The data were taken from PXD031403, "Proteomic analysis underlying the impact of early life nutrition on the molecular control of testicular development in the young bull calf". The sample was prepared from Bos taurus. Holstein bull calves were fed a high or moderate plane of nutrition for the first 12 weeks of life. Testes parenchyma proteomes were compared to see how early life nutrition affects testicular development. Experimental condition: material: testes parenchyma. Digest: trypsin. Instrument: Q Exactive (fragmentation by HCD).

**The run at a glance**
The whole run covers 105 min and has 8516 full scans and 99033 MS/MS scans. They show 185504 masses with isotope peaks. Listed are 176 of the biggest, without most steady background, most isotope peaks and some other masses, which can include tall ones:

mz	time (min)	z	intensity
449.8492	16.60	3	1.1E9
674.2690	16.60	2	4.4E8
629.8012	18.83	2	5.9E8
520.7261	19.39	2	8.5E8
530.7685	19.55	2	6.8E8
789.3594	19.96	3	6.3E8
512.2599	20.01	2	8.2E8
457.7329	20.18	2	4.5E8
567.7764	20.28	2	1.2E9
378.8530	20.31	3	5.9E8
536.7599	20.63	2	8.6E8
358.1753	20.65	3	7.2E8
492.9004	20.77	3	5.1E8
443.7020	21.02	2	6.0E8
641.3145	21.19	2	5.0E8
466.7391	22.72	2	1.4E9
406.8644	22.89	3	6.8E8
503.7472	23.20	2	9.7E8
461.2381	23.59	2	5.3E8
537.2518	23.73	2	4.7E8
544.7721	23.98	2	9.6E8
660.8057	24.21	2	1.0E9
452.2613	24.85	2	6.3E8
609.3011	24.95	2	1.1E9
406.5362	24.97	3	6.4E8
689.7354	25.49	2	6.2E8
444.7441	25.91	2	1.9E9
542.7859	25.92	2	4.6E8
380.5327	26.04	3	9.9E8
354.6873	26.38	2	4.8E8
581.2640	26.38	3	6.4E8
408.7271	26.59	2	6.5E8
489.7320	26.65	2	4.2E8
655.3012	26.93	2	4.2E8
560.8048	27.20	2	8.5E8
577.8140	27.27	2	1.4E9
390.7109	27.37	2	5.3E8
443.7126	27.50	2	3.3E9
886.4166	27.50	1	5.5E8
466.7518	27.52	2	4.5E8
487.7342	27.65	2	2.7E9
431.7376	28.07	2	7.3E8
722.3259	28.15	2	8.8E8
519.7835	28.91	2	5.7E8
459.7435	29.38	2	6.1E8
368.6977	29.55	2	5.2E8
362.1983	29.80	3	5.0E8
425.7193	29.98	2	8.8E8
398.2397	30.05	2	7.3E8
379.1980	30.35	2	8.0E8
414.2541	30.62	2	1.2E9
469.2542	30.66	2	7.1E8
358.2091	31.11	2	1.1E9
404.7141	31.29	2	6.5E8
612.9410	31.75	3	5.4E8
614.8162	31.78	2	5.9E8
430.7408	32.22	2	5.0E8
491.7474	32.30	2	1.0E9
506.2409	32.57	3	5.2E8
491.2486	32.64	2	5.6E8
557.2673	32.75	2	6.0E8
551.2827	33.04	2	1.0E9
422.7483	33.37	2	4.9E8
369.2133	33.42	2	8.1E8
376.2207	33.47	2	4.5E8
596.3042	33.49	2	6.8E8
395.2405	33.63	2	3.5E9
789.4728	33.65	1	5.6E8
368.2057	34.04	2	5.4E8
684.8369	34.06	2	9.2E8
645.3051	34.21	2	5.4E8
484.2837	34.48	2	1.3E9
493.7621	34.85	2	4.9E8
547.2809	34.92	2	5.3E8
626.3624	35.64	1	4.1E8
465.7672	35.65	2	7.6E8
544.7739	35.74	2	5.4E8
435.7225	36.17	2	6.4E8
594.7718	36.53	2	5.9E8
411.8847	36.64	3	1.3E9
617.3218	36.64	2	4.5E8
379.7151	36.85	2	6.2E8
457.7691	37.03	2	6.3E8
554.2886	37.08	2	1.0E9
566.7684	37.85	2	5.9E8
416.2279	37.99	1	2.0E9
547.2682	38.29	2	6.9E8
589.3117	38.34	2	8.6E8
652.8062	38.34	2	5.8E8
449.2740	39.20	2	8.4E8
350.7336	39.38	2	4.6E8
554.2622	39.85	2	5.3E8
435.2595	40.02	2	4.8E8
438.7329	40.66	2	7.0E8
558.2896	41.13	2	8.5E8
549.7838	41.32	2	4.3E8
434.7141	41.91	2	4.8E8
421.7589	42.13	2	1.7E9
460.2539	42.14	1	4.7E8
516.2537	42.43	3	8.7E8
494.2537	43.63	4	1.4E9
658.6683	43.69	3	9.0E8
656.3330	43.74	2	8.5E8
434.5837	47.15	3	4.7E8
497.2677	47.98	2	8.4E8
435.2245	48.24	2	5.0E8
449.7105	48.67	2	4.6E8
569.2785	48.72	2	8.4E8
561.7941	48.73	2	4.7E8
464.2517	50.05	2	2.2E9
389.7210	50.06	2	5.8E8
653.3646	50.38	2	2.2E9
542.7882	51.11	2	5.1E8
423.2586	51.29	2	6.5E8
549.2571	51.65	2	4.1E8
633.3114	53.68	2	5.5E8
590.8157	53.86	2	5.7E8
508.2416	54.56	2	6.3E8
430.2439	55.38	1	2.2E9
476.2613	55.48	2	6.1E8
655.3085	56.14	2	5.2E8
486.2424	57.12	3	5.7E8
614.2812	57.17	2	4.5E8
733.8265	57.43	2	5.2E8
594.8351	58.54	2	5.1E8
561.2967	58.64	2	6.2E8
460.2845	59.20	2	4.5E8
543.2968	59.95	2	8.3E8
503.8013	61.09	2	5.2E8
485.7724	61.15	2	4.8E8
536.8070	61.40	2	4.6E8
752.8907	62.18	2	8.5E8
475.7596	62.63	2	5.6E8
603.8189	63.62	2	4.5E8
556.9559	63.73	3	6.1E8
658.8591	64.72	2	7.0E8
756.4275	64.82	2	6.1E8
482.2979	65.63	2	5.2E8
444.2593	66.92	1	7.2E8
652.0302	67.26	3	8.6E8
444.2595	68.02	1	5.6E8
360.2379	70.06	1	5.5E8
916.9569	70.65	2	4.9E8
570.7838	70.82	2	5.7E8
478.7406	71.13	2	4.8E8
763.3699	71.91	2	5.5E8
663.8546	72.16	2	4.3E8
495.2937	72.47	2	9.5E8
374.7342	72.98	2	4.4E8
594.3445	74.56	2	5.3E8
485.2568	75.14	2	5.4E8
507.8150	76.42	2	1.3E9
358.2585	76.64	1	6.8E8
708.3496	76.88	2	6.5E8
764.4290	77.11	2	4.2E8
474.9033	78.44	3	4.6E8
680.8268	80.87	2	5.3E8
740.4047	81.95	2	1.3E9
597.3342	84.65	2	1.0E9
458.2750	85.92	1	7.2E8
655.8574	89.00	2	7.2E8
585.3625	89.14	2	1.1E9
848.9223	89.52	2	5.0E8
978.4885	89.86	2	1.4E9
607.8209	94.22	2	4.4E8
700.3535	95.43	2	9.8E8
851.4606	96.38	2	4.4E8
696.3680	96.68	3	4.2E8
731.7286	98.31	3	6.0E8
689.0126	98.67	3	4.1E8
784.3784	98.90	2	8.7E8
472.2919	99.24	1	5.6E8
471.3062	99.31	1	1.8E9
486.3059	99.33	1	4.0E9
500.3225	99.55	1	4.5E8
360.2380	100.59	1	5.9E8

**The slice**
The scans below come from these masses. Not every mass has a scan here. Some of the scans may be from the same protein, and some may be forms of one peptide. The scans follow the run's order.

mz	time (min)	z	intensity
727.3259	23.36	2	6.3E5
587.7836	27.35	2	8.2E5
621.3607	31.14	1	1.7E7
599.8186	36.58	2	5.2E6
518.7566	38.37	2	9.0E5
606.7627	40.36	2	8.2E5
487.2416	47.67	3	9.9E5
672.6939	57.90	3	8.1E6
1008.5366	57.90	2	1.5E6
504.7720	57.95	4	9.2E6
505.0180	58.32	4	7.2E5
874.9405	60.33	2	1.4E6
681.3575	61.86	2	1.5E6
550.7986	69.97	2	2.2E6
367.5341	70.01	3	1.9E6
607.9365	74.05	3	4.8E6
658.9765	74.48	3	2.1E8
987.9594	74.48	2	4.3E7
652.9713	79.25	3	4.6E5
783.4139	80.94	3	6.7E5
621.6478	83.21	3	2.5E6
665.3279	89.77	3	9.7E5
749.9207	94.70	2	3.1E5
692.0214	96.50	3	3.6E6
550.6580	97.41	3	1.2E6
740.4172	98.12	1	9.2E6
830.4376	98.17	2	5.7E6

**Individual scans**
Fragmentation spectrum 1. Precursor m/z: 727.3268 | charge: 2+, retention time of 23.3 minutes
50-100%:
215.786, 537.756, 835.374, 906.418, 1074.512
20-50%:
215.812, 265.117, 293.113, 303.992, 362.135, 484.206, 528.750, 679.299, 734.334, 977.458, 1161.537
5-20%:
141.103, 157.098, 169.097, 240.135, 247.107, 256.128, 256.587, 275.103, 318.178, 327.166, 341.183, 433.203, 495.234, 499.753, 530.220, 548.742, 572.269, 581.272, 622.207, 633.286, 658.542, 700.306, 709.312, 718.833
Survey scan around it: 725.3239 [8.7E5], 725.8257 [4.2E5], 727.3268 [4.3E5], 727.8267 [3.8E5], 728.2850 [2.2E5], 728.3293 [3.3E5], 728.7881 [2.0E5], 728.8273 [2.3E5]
Shortlist:
- EYSPAATTAEN[+0.9840]GGGK	0.99
Fragment matches: 141.10 is PA-CO internal, 169.10 is PA internal, 240.14 is PAA internal, 256.13 is SPA internal, 265.12 is a2, 275.10 is b2-H2O, 293.11 is b2, 318.18 is y4, 327.17 is SPAA internal, 341.18 is PAAT internal, 362.14 is b3-H2O, 433.20 is y5, 528.75 is y12-H2O^2, 530.22 is b5-H2O, 537.76 is y12^2, 572.27 is y13-H2O^2, 581.27 is y13^2, 633.29 is y7, 734.33 is y8, 835.37 is y9, 906.42 is y10, 977.46 is y11, 1074.51 is y12, 1161.54 is y13

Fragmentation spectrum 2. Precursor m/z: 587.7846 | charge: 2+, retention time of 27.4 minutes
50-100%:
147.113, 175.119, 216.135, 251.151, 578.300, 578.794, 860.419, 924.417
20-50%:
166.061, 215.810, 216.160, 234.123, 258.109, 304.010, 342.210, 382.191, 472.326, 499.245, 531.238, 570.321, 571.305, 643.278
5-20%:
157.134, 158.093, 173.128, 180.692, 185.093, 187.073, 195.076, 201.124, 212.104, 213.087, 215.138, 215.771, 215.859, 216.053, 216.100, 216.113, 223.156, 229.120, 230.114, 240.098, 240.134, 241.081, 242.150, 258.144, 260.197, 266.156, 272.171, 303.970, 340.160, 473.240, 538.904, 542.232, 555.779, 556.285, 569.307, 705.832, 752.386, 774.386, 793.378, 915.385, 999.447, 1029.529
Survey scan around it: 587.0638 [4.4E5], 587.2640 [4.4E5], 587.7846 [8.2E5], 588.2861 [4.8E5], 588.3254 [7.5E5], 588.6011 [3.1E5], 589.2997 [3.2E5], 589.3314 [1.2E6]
Shortlist:
- IHMQEM[+15.9949]ELK	0.99
Fragment matches: 147.11 is y1, 223.16 is a2, 251.15 is b2, 260.20 is y2, 382.19 is b3, 499.25 is y8-CH4SO^2, 531.24 is y8^2, 793.38 is y6, 860.42 is y7-CH4SO, 924.42 is y7

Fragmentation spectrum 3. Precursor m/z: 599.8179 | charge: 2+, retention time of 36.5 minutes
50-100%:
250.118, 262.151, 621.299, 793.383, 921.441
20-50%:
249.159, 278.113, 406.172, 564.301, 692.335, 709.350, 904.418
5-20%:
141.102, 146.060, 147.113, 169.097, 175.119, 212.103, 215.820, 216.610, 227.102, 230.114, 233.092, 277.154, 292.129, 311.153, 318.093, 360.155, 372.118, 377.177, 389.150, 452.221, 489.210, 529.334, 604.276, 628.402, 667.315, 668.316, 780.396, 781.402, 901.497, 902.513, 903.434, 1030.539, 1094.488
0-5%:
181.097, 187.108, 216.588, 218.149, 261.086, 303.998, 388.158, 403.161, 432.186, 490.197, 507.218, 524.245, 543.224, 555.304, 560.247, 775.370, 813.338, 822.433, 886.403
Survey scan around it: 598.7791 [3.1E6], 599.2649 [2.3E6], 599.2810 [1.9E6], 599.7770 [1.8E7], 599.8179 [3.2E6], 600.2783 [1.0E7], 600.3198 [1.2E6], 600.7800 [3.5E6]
Shortlist:
- APEGTDVPLTAK	0.90
Fragment matches: 141.10 is a2, 147.11 is y1, 169.10 is b2, 218.15 is y2, 529.33 is y5, 564.30 is y11^2, 628.40 is y6, 901.50 is y9, 1030.54 is y10
Apparently also in the isolation window: NYQTAPFDSR, 2+, precursor 599.78. Ions: 175.12 is y1, 262.15 is y2, 278.11 is b2, 377.18 is y3, 406.17 is b3, 507.22 is b4, 524.25 is y4, 621.30 is y5, 692.34 is y6, 793.38 is y7, 921.44 is y8

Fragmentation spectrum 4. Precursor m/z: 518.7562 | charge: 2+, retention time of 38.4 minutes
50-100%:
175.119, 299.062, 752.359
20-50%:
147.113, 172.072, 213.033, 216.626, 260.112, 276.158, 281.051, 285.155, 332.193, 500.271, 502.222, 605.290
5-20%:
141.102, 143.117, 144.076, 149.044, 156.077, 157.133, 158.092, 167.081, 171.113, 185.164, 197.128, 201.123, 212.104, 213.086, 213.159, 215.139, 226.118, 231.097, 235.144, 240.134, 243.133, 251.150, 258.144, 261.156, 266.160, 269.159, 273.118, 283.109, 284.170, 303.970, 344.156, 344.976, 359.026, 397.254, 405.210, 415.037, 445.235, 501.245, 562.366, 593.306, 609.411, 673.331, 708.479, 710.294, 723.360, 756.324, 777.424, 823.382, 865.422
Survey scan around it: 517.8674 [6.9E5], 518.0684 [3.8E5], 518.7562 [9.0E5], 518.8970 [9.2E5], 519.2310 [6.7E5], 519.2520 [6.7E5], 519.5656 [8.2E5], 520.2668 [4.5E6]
Shortlist:
- NGIFSADAGGK	0.99
Fragment matches: 144.08 is a2, 147.11 is y1, 172.07 is b2, 261.16 is y3, 285.16 is b3, 332.19 is y4, 501.25 is b5-H2O, 605.29 is y7, 752.36 is y8

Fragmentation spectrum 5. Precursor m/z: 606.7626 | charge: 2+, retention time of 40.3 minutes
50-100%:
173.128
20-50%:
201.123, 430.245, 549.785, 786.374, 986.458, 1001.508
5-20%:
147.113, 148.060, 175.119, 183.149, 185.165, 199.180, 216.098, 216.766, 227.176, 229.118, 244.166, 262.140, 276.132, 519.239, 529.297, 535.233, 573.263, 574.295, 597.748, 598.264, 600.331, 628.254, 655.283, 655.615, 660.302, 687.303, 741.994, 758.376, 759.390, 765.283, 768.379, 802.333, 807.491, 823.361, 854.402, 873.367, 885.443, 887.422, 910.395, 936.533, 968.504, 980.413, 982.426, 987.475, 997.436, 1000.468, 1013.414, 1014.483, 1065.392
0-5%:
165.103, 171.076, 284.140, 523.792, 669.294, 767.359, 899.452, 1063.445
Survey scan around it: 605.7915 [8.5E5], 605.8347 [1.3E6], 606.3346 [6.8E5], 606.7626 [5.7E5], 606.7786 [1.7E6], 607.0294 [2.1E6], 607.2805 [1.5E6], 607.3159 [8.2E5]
Shortlist:
- QSSSYDDPWK	0.90
Fragment matches: 147.11 is y1, 216.10 is b2, 430.25 is y3, 597.75 is precursor-H2O^2, 660.30 is y5, 823.36 is y6, 910.40 is y7, 980.41 is y8-NH3, 997.44 is y8
Apparently also in the isolation window: IILANDPDADR, 2+, precursor 606.81. Ions: 175.12 is y1, 227.18 is b2, 573.26 is y5, 802.33 is y7, 873.37 is y8, 986.46 is y9

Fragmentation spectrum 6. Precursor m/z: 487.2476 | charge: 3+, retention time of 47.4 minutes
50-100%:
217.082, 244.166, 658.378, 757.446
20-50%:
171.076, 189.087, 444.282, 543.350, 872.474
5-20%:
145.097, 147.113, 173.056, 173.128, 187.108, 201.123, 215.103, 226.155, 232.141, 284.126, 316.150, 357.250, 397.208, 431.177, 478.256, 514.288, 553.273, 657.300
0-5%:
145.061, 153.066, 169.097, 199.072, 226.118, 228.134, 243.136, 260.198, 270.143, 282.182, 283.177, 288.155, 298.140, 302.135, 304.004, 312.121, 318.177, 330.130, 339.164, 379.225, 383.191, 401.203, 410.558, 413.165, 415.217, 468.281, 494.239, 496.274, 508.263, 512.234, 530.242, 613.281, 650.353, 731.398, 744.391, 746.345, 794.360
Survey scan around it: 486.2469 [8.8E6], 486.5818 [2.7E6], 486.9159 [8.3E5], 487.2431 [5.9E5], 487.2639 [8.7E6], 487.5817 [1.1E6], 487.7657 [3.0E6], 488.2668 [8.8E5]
Shortlist:
- SLEEEKLEEEPK	0.90
Fragment matches: 147.11 is y1, 173.13 is a2, 187.11 is y3^2, 201.12 is b2, 226.16 is y2-H2O, 244.17 is y2, 316.15 is y5^2, 415.22 is b7^2, 613.28 is y5-H2O, 872.47 is y7
Apparently also in the isolation window: TDVDVSLPK, 2+, precursor 487.26. Ions: 217.08 is b2, 357.25 is y3, 431.18 is b4, 444.28 is y4, 530.24 is b5, 543.35 is y5, 658.38 is y6, 757.45 is y7

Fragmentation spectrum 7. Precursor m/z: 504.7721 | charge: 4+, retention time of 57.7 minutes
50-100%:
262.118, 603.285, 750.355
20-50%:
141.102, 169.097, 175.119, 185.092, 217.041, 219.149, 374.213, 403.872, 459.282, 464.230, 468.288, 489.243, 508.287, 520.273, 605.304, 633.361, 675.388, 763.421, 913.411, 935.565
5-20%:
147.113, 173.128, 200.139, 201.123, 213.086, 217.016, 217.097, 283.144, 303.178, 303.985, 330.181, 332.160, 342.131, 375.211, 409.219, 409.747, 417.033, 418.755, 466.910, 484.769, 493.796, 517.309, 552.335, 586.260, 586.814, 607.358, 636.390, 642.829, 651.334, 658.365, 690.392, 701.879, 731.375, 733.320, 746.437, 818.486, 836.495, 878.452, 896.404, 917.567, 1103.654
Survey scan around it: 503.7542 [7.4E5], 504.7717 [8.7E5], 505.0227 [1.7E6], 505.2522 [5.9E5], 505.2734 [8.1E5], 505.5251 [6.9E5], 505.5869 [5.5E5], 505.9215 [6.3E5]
Shortlist:
- KVTHAVVTVPAYFNDAQR	0.99
Fragment matches: 141.10 is PA-CO internal, 169.10 is PA internal, 173.13 is VT-CO internal, 175.12 is y1, 201.12 is VT internal, 262.12 is FN internal, 303.18 is y2, 332.16 is PAY internal, 374.21 is y3, 409.22 is VTHA internal, 409.75 is b8-H2O^2, 418.76 is b8^2, 459.28 is b9-H2O^2, 468.29 is b9^2, 489.24 is y4, 552.34 is b11^2, 586.26 is y5-NH3, 603.29 is y5, 636.39 is b6, 731.38 is y13-H2O^2, 733.32 is y6-NH3, 750.36 is y6, 818.49 is b8-H2O, 836.50 is b8, 896.40 is y7-NH3, 913.41 is y7, 917.57 is b9-H2O, 935.57 is b9, 1103.65 is b11

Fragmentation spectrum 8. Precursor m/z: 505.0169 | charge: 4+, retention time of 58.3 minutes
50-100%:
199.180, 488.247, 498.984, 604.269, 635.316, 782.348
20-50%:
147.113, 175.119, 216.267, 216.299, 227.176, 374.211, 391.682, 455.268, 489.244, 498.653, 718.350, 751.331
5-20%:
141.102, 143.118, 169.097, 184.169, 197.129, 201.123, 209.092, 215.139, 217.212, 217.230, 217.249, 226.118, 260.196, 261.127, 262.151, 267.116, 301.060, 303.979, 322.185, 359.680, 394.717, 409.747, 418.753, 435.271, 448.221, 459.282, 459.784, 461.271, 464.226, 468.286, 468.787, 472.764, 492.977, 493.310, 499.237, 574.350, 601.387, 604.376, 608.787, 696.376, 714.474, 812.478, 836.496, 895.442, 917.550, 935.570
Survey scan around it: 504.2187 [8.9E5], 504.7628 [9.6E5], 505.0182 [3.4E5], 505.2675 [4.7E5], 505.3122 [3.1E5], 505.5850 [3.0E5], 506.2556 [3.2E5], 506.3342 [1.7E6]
Against scan 7, this peptide measures about 0.98 Da heavier. Shared peaks include scan 7's b8, b8^2, b9, b9^2, y1, y3 and y4. Moved by the same mass: that scan's y5 to 604.27, y6 to 751.33.
Shortlist:
- KVTHAVVTVPAYFN[+0.9840]DAQR	0.90
Fragment matches: 175.12 is y1, 374.21 is y3, 409.75 is b8-H2O^2, 418.75 is b8^2, 459.28 is b9-H2O^2, 459.78 is b9-H2O^2+i, 468.29 is b9^2, 468.79 is b9^2+i, 489.24 is y4, 604.27 is y5, 751.33 is y6, 836.50 is b8, 895.44 is y16^2, 917.55 is b9-H2O, 935.57 is b9

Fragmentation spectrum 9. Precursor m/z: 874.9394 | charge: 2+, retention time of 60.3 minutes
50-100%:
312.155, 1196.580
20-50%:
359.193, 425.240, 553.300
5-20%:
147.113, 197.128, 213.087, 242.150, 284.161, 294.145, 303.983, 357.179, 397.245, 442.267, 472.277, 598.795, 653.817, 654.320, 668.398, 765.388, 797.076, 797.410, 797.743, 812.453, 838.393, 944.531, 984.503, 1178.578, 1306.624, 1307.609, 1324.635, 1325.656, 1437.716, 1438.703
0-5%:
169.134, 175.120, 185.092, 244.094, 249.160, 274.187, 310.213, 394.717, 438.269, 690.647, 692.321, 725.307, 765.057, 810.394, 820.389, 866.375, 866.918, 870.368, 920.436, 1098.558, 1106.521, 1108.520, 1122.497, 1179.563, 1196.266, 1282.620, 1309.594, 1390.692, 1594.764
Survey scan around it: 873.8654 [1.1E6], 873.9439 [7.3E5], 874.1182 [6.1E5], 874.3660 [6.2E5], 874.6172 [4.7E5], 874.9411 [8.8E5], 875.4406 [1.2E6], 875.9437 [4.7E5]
Shortlist:
- DPVLQPDGDGSPVLPDK	0.99
Fragment matches: 147.11 is y1, 169.13 is PV-CO internal, 185.09 is a2, 197.13 is PV internal, 213.09 is b2, 242.15 is LQ internal, 284.16 is a3, 294.15 is b3-H2O, 310.21 is PVL internal, 312.16 is b3, 359.19 is y3, 397.25 is a4, 425.24 is b4, 438.27 is PVLQ internal, 472.28 is y4, 553.30 is b5, 598.80 is y12^2, 653.82 is y13-H2O^2, 654.32 is y13-H2O^2+i, 668.40 is y6, 812.45 is y8, 984.50 is y10, 1178.58 is y12-H2O, 1179.56 is y12-NH3, 1196.58 is y12, 1306.62 is y13-H2O, 1307.61 is y13-NH3, 1324.64 is y13, 1390.69 is b14, 1437.72 is y14

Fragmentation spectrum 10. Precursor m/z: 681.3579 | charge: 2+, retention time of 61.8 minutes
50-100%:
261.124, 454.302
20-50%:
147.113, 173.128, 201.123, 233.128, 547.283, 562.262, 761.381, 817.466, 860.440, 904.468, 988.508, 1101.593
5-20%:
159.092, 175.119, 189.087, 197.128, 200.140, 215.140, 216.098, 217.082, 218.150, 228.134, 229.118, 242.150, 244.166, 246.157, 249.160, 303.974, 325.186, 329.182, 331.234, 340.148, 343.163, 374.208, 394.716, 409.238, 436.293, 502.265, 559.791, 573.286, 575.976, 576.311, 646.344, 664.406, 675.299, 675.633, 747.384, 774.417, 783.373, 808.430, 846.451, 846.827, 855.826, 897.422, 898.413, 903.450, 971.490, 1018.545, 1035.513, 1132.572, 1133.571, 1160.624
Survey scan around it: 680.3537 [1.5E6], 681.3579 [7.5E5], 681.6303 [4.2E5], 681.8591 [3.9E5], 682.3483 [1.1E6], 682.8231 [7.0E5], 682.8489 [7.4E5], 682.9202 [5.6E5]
Shortlist:
- PYIQVDVGGGQTK	0.99
Fragment matches: 147.11 is y1, 233.13 is a2, 261.12 is b2, 343.16 is QVD internal, 374.21 is b3, 502.27 is b4, 547.28 is y6, 761.38 is y8, 860.44 is y9, 971.49 is y10-NH3, 988.51 is y10, 1101.59 is y11

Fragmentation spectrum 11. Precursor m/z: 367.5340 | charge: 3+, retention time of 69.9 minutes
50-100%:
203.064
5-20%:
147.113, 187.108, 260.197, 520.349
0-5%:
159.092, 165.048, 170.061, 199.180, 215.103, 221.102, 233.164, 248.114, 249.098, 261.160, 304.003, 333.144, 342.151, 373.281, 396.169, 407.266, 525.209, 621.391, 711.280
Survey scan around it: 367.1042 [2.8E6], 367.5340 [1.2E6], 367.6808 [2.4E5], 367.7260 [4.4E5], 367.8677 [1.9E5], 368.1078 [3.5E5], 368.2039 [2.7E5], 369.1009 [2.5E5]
Shortlist:
- QHFEWLIK	0.90
Fragment matches: 147.11 is y1, 159.09 is Imm-W, 248.11 is b2-H2O, 249.10 is b2-NH3, 260.20 is y2, 373.28 is y3, 396.17 is b3-NH3, 525.21 is b4-NH3, 711.28 is b5-NH3

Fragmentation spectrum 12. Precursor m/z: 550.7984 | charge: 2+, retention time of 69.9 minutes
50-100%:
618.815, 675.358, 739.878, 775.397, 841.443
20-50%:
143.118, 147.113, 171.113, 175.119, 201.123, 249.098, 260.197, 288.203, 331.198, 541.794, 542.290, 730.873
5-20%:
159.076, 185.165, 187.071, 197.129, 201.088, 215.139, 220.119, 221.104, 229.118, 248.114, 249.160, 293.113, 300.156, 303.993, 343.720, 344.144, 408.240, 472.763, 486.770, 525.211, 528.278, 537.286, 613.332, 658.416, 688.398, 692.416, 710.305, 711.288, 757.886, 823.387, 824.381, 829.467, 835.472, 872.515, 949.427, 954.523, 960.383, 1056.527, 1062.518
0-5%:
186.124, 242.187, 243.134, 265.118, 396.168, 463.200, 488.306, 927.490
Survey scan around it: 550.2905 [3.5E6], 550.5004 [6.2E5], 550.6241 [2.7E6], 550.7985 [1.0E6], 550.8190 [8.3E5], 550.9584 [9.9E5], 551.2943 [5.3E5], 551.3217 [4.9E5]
Shortlist:
- QHFEWLIK	0.99
Fragment matches: 147.11 is y1, 242.19 is y2-H2O, 248.11 is b2-H2O, 249.10 is b2-NH3, 260.20 is y2, 396.17 is b3-NH3, 463.20 is FEW internal, 486.77 is y7^2, 525.21 is b4-NH3, 541.79 is precursor-H2O^2, 542.29 is precursor-NH3^2, 688.40 is y5, 710.31 is b5-H2O, 711.29 is b5-NH3, 823.39 is b6-H2O, 824.38 is b6-NH3, 835.47 is y6, 954.52 is y7-H2O

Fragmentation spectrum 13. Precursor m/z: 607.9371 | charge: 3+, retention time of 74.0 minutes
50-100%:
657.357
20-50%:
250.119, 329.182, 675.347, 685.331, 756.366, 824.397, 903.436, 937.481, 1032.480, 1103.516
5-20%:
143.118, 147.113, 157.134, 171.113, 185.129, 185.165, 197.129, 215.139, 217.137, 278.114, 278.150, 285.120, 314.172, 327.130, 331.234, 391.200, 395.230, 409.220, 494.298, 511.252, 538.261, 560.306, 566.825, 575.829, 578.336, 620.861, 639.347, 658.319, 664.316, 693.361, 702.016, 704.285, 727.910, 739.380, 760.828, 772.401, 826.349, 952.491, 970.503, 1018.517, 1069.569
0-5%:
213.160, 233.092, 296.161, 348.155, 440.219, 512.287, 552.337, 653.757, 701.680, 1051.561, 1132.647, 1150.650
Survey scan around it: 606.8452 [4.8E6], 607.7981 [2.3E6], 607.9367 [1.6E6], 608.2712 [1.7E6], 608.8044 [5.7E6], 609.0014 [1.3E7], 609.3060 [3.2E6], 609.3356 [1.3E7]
Shortlist:
- VAMITTAC[+57.0215]HEFFEHE	0.75
Fragment matches: 143.12 is a2, 171.11 is b2, 285.12 is y2, 653.76 is y10^2, 704.29 is y11^2, 760.83 is y12^2, 826.35 is y13^2

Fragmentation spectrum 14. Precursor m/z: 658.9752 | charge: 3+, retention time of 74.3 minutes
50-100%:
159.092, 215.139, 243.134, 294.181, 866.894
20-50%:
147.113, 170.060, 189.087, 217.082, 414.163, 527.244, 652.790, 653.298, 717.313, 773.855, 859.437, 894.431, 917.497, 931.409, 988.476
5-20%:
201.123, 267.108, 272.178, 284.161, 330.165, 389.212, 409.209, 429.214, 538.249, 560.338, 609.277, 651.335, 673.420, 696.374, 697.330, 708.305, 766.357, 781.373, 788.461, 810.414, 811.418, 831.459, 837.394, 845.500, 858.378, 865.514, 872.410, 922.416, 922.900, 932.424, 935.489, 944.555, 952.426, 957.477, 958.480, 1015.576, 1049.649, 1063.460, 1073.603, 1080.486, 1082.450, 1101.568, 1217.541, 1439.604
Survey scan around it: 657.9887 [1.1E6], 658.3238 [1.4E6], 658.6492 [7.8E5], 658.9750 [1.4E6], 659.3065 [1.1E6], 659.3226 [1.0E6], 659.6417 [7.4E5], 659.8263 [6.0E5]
Shortlist:
- IEWLESHQDADIEDFK	0.99
Fragment matches: 147.11 is y1, 159.09 is Imm-W, 215.14 is a2, 243.13 is b2, 294.18 is y2, 409.21 is y3, 429.21 is b3, 538.25 is y4, 609.28 is y10^2, 651.34 is y5, 652.79 is y11^2, 653.30 is precursor-NH3^3, 708.31 is y12-H2O^2, 717.31 is y12^2, 766.36 is y6, 773.86 is y13^2, 837.39 is y7, 858.38 is y14-NH3^2, 866.89 is y14^2, 922.42 is y15-H2O^2, 922.90 is y15-NH3^2, 931.41 is y15^2, 952.43 is y8, 1063.46 is y9-NH3, 1080.49 is y9, 1217.54 is y10
Apparently also in the isolation window: SEIEYYAMLAK, 2+, precursor 659.32. Ions: 217.08 is b2, 330.17 is b3, 696.37 is y6, 859.44 is y7, 988.48 is y8, 1101.57 is y9

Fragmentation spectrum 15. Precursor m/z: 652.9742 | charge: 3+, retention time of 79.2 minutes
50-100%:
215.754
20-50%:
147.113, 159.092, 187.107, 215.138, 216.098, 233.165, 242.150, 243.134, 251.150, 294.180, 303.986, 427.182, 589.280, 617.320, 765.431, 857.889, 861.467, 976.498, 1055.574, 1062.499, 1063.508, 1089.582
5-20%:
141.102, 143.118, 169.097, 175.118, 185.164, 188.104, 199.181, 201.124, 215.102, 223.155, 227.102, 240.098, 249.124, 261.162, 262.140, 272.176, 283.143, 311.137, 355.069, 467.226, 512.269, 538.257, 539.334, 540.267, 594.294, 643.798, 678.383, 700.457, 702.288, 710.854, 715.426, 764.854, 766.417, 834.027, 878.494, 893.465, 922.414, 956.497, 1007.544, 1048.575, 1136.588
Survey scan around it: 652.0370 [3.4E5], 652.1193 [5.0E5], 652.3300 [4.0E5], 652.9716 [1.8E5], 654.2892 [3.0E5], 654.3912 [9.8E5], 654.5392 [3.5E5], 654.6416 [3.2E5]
Shortlist:
- IEWLES[-18.0106]HQDADIEDFK	0.10
- IEWLESHQDAD[-18.0106]IEDFK	0.10
- IEWLESHQD[-18.0106]ADIEDFK	0.10
The doubt is over which residue is modified.
Fragment matches for the first candidate: 147.11 is y1, 159.09 is Imm-W, 215.14 is a2, 243.13 is b2, 294.18 is y2, 538.26 is y4, 643.80 is y11^2, 764.85 is y13^2, 857.89 is y14^2, 922.41 is y15^2

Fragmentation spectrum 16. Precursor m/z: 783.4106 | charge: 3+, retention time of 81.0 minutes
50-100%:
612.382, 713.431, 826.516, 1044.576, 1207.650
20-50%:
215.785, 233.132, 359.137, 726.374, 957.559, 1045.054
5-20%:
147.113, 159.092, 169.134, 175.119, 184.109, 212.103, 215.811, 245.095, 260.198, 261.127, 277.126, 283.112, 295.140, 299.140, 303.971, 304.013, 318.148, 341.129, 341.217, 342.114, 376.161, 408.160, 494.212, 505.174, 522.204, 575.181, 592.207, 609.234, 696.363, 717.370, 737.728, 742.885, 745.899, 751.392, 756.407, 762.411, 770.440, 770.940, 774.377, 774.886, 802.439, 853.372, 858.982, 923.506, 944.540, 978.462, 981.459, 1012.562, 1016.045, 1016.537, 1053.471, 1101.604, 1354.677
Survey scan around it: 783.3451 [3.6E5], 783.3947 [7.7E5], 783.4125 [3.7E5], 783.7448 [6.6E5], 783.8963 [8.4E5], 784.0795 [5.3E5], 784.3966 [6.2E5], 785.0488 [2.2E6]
Shortlist:
- M[+15.9949]LGGQEILVPLRDSM[+15.9949]TVSELK	0.90
Fragment matches: 147.11 is y1, 233.13 is a2, 260.20 is y2, 261.13 is b2, 318.15 is b3, 696.36 is y12^2, 745.90 is y13^2, 770.44 is y14-CH4SO^2, 770.94 is y14-CH4SO^2+i, 802.44 is y14^2, 858.98 is y15^2, 923.51 is y16^2, 1016.05 is y18^2, 1016.54 is y18^2+i

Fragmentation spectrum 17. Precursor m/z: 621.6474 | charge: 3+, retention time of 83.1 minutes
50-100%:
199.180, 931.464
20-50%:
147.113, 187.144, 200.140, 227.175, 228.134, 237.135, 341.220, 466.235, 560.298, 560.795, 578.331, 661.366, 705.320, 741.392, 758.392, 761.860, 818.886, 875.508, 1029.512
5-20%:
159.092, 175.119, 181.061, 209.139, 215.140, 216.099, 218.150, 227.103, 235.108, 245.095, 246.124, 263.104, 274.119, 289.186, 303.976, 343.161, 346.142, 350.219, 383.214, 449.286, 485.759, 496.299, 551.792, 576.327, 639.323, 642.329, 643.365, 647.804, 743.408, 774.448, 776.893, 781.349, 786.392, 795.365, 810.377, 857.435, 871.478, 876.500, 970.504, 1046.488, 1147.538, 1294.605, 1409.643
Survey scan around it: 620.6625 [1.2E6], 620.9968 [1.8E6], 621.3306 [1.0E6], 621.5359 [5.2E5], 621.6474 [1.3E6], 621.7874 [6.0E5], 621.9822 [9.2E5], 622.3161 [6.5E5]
Shortlist:
- LINIDFTDPEESRWK	0.99
Fragment matches: 147.11 is y1, 159.09 is Imm-W, 199.18 is a2, 200.14 is IN-CO internal, 227.10 is PE internal, 227.18 is b2, 228.13 is IN internal, 235.11 is DF-CO internal, 263.10 is DF internal, 341.22 is b3, 343.16 is NID internal, 466.24 is y7^2, 576.33 is y4, 647.80 is y10^2, 705.32 is y11^2, 761.86 is y12^2, 810.38 is y13-NH3^2, 818.89 is y13^2, 931.46 is y7, 1046.49 is y8, 1147.54 is y9, 1294.61 is y10, 1409.64 is y11
Apparently also in the isolation window: HVLVEYPM[+15.9949]TLSWVAAK, 3+, precursor 620.66. Ions: 218.15 is y2, 237.14 is b2, 289.19 is y3, 350.22 is b3, 449.29 is b4, 578.33 is b5, 661.37 is y6, 741.39 is b6, 774.45 is y7

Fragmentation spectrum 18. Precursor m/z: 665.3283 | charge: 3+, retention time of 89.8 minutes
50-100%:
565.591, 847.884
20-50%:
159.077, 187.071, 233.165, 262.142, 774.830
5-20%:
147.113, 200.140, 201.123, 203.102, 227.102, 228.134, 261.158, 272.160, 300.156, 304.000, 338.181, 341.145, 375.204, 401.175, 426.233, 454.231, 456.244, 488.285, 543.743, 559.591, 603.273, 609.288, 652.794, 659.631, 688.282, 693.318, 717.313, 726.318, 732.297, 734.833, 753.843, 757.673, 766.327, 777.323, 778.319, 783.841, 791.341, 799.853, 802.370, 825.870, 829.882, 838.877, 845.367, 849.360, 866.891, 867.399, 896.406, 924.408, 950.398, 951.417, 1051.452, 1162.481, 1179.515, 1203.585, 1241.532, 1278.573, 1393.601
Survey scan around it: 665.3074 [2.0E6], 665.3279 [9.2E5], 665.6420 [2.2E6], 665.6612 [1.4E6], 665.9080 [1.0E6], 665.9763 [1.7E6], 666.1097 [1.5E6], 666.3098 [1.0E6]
Shortlist:
- EEMDLKM[+15.9949]QKEDILNNK	0.55
- EEM[+15.9949]DLKMQKEDILNNK	0.35
The doubt is over which residue is modified.
Fragment matches for the first candidate: 147.11 is y1, 261.16 is y2, 375.20 is y3, 488.29 is y4, 753.84 is b12^2, 867.40 is b14^2, 1278.57 is b10, 1393.60 is b11

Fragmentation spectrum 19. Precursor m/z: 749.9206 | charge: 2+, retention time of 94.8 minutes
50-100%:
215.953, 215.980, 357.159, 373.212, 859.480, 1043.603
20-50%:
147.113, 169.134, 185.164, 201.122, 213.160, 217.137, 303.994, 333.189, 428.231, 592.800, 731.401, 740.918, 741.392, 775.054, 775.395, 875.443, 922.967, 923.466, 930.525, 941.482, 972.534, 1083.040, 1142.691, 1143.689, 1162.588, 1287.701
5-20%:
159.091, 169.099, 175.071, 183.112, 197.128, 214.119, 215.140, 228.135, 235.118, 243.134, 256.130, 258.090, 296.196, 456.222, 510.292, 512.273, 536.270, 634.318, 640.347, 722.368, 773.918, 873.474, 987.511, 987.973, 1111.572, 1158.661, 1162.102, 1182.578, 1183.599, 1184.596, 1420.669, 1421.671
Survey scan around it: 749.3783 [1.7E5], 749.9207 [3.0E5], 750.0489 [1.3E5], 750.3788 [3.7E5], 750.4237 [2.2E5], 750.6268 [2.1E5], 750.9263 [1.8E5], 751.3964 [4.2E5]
Shortlist:
- C[+57.0215]PVVLAPLLYPEK	0.99
Fragment matches: 147.11 is y1, 258.09 is b2, 296.20 is PVV internal, 357.16 is b3, 373.21 is y3, 428.23 is a4, 456.22 is b4, 536.27 is y4, 640.35 is b6, 740.92 is precursor-H2O^2, 859.48 is y7, 930.53 is y8, 1043.60 is y9, 1142.69 is y10, 1143.69 is y10+i

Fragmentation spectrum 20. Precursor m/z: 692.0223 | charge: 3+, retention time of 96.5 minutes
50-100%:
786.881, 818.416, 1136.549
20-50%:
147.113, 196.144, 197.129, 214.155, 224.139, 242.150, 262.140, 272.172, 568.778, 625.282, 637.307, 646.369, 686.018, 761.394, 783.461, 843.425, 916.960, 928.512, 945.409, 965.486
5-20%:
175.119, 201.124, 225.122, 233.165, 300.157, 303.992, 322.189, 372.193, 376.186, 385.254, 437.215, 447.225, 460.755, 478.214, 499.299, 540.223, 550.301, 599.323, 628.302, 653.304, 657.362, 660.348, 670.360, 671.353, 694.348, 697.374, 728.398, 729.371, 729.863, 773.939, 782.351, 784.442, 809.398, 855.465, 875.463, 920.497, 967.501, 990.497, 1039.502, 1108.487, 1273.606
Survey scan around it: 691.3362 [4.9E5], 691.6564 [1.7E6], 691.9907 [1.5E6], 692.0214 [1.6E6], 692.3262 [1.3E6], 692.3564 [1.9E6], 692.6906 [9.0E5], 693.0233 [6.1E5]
Shortlist:
- QLFLDAIHPTEAIFSEDK	0.99
Fragment matches: 147.11 is y1, 214.16 is a2, 224.14 is b2-H2O, 225.12 is b2-NH3, 242.15 is b2, 262.14 is y2, 300.16 is LDA internal, 322.19 is AIH internal, 372.19 is b3-NH3, 376.19 is FLD internal, 437.22 is DAIH internal, 447.23 is FLDA internal, 460.76 is b8-H2O^2, 478.21 is y4, 568.78 is y10^2, 599.32 is b5-H2O, 625.28 is y5, 628.30 is y11-H2O^2, 637.31 is y11^2, 670.36 is b6-H2O, 686.02 is precursor-H2O^3, 729.37 is y13^2, 786.88 is y14^2, 809.40 is y7, 843.43 is y15^2, 916.96 is y16^2, 920.50 is b8-H2O, 1039.50 is y9, 1136.55 is y10, 1273.61 is y11
Apparently also in the isolation window: VDGHTLASSNTDFAFSLYK, 3+, precursor 691.67. Ions: 657.36 is y5, 694.35 is b7, 728.40 is y6, 875.46 is y7, 990.50 is y8

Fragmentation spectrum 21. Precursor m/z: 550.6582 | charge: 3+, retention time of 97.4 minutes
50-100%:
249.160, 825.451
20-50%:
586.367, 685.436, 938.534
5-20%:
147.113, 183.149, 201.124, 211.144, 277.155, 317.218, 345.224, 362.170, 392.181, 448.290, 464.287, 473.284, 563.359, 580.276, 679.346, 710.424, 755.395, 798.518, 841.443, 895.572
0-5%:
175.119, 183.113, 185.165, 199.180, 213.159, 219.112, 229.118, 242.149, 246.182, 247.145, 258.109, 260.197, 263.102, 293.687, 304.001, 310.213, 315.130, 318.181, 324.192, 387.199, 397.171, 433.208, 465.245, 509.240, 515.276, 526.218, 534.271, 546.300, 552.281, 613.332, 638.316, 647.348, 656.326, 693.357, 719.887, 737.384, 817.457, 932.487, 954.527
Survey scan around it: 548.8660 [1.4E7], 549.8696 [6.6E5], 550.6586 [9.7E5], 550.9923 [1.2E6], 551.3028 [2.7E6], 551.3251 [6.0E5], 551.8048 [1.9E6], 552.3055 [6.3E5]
Shortlist:
- EVLQEGVPLVLQGLR	0.99
Fragment matches: 175.12 is y1, 201.12 is a2, 229.12 is b2, 293.69 is y5^2, 310.21 is VPL internal, 315.13 is QEG internal, 324.19 is b3-H2O, 345.22 is y3, 448.29 is y8^2, 473.28 is y4, 586.37 is y5, 638.32 is b6-H2O, 656.33 is b6, 685.44 is y6, 737.38 is b7-H2O, 755.40 is b7, 798.52 is y7, 895.57 is y8
Apparently also in the isolation window: YLDFVFAVK, 2+, precursor 551.30. Ions: 147.11 is y1, 246.18 is y2, 277.16 is b2, 317.22 is y3, 392.18 is b3, 464.29 is y4, 563.36 is y5, 710.42 is y6, 825.45 is y7, 938.53 is y8

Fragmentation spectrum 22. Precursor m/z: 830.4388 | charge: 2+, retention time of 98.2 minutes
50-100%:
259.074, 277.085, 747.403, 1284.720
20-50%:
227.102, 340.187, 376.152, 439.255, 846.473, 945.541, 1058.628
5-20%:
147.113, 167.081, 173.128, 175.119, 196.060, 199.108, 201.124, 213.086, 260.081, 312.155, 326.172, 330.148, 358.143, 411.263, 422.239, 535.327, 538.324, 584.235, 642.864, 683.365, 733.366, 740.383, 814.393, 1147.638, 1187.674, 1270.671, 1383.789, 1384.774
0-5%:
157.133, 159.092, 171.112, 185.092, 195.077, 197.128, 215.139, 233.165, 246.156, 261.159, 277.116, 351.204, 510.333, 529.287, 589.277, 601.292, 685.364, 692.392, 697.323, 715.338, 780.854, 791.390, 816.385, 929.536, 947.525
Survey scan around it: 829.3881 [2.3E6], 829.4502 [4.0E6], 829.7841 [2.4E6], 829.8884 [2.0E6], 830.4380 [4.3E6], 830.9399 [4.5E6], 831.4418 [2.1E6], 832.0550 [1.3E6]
Shortlist:
- EM[+15.9949]VPELVVPDLAGFK	0.99
Fragment matches: 147.11 is y1, 197.13 is VP internal, 199.11 is PE-CO internal, 213.09 is b2-CH4SO, 227.10 is PE internal, 259.07 is b2-H2O, 277.09 is b2, 312.16 is b3-CH4SO, 326.17 is VPE internal, 340.19 is PEL internal, 351.20 is y3, 358.14 is b3-H2O, 376.15 is b3, 422.24 is y4, 439.26 is VPEL internal, 535.33 is y5, 538.32 is PELVV internal, 584.24 is b5-H2O, 642.86 is y12^2, 692.39 is y13^2, 697.32 is b6-H2O, 715.34 is b6, 747.40 is y7, 814.39 is b7, 846.47 is y8, 945.54 is y9, 1058.63 is y10, 1187.67 is y11, 1284.72 is y12, 1383.79 is y13

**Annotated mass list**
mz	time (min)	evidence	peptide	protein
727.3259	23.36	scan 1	EYSPAATTAEN[+0.9840]GGGK	ATP1A2
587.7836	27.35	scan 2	IHMQEM[+15.9949]ELK	REPS1
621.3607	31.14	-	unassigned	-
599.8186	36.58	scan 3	APEGTDVPLTAK	MRPL41
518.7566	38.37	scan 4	NGIFSADAGGK	ARL6IP6
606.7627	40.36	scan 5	QSSSYDDPWK	REPS1
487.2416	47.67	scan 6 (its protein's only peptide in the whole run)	SLEEEKLEEEPK	DNAH12 (rests on one peptide)
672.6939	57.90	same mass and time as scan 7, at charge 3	KVTHAVVTVPAYFNDAQR	HSPA5
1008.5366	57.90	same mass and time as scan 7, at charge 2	KVTHAVVTVPAYFNDAQR	HSPA5
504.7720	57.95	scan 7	KVTHAVVTVPAYFNDAQR	HSPA5
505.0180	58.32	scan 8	KVTHAVVTVPAYFN[+0.9840]DAQR	HSPA5
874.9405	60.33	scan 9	DPVLQPDGDGSPVLPDK	ARL6IP6
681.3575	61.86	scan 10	PYIQVDVGGGQTK	HSPA5
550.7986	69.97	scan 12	QHFEWLIK	PREP
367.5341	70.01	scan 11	QHFEWLIK	PREP
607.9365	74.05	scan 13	VAMITTAC[+57.0215]HEFFEHE (uncertain)	S100B, if the peptide is right
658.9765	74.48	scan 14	IEWLESHQDADIEDFK	HSPA5
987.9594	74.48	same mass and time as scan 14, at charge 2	IEWLESHQDADIEDFK	HSPA5
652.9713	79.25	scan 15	IEWLES[-18.0106]HQDADIEDFK (only a guess)	HSPA5, if the peptide is right
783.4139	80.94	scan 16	M[+15.9949]LGGQEILVPLRDSM[+15.9949]TVSELK	ISG15
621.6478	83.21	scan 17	LINIDFTDPEESRWK	PREP
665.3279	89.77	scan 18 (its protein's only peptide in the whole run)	EEMDLKM[+15.9949]QKEDILNNK (site uncertain)	FHAD1 (rests on one peptide)
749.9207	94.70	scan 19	C[+57.0215]PVVLAPLLYPEK	CNOT1
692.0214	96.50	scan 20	QLFLDAIHPTEAIFSEDK	BBX
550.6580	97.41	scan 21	EVLQEGVPLVLQGLR	ISG15
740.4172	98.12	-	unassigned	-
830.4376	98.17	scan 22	EM[+15.9949]VPELVVPDLAGFK	MRPL41

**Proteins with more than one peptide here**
- Scans 2 and 5: 2 peptides of RALBP1 associated Eps domain containing 1 (REPS1, F6Q4T4). These scans cover residues 271-280 and 463-471 of its 795 residues.
- Scans 3 and 22: 2 peptides of MRPL41 protein (MRPL41, A5PJ71). These scans cover residues 53-67 and 76-87 of its 135 residues.
- Scans 4 and 9: 2 peptides of ADP-ribosylation factor-like protein 6-interacting protein 6 (ARL6IP6, Q3MHM8). These scans cover residues 70-86 and 88-98 of its 226 residues.
- Scans 7, 8, 10 and 14: 3 peptides of Endoplasmic reticulum chaperone BiP (HSPA5, Q0VCX2). These scans cover residues 127-139, 165-182 and 603-618 of its 655 residues. Scan 15 may belong here too.
- Scans 11, 12 and 17: 2 peptides of Prolyl endopeptidase (PREP, A0A3Q1MW92). These scans cover residues 334-348 and 627-634 of its 731 residues.
- Scans 16 and 21: 2 peptides of Ubiquitin-like protein ISG15 (ISG15, O02741). These scans cover residues 9-29 and 52-66 of its 154 residues.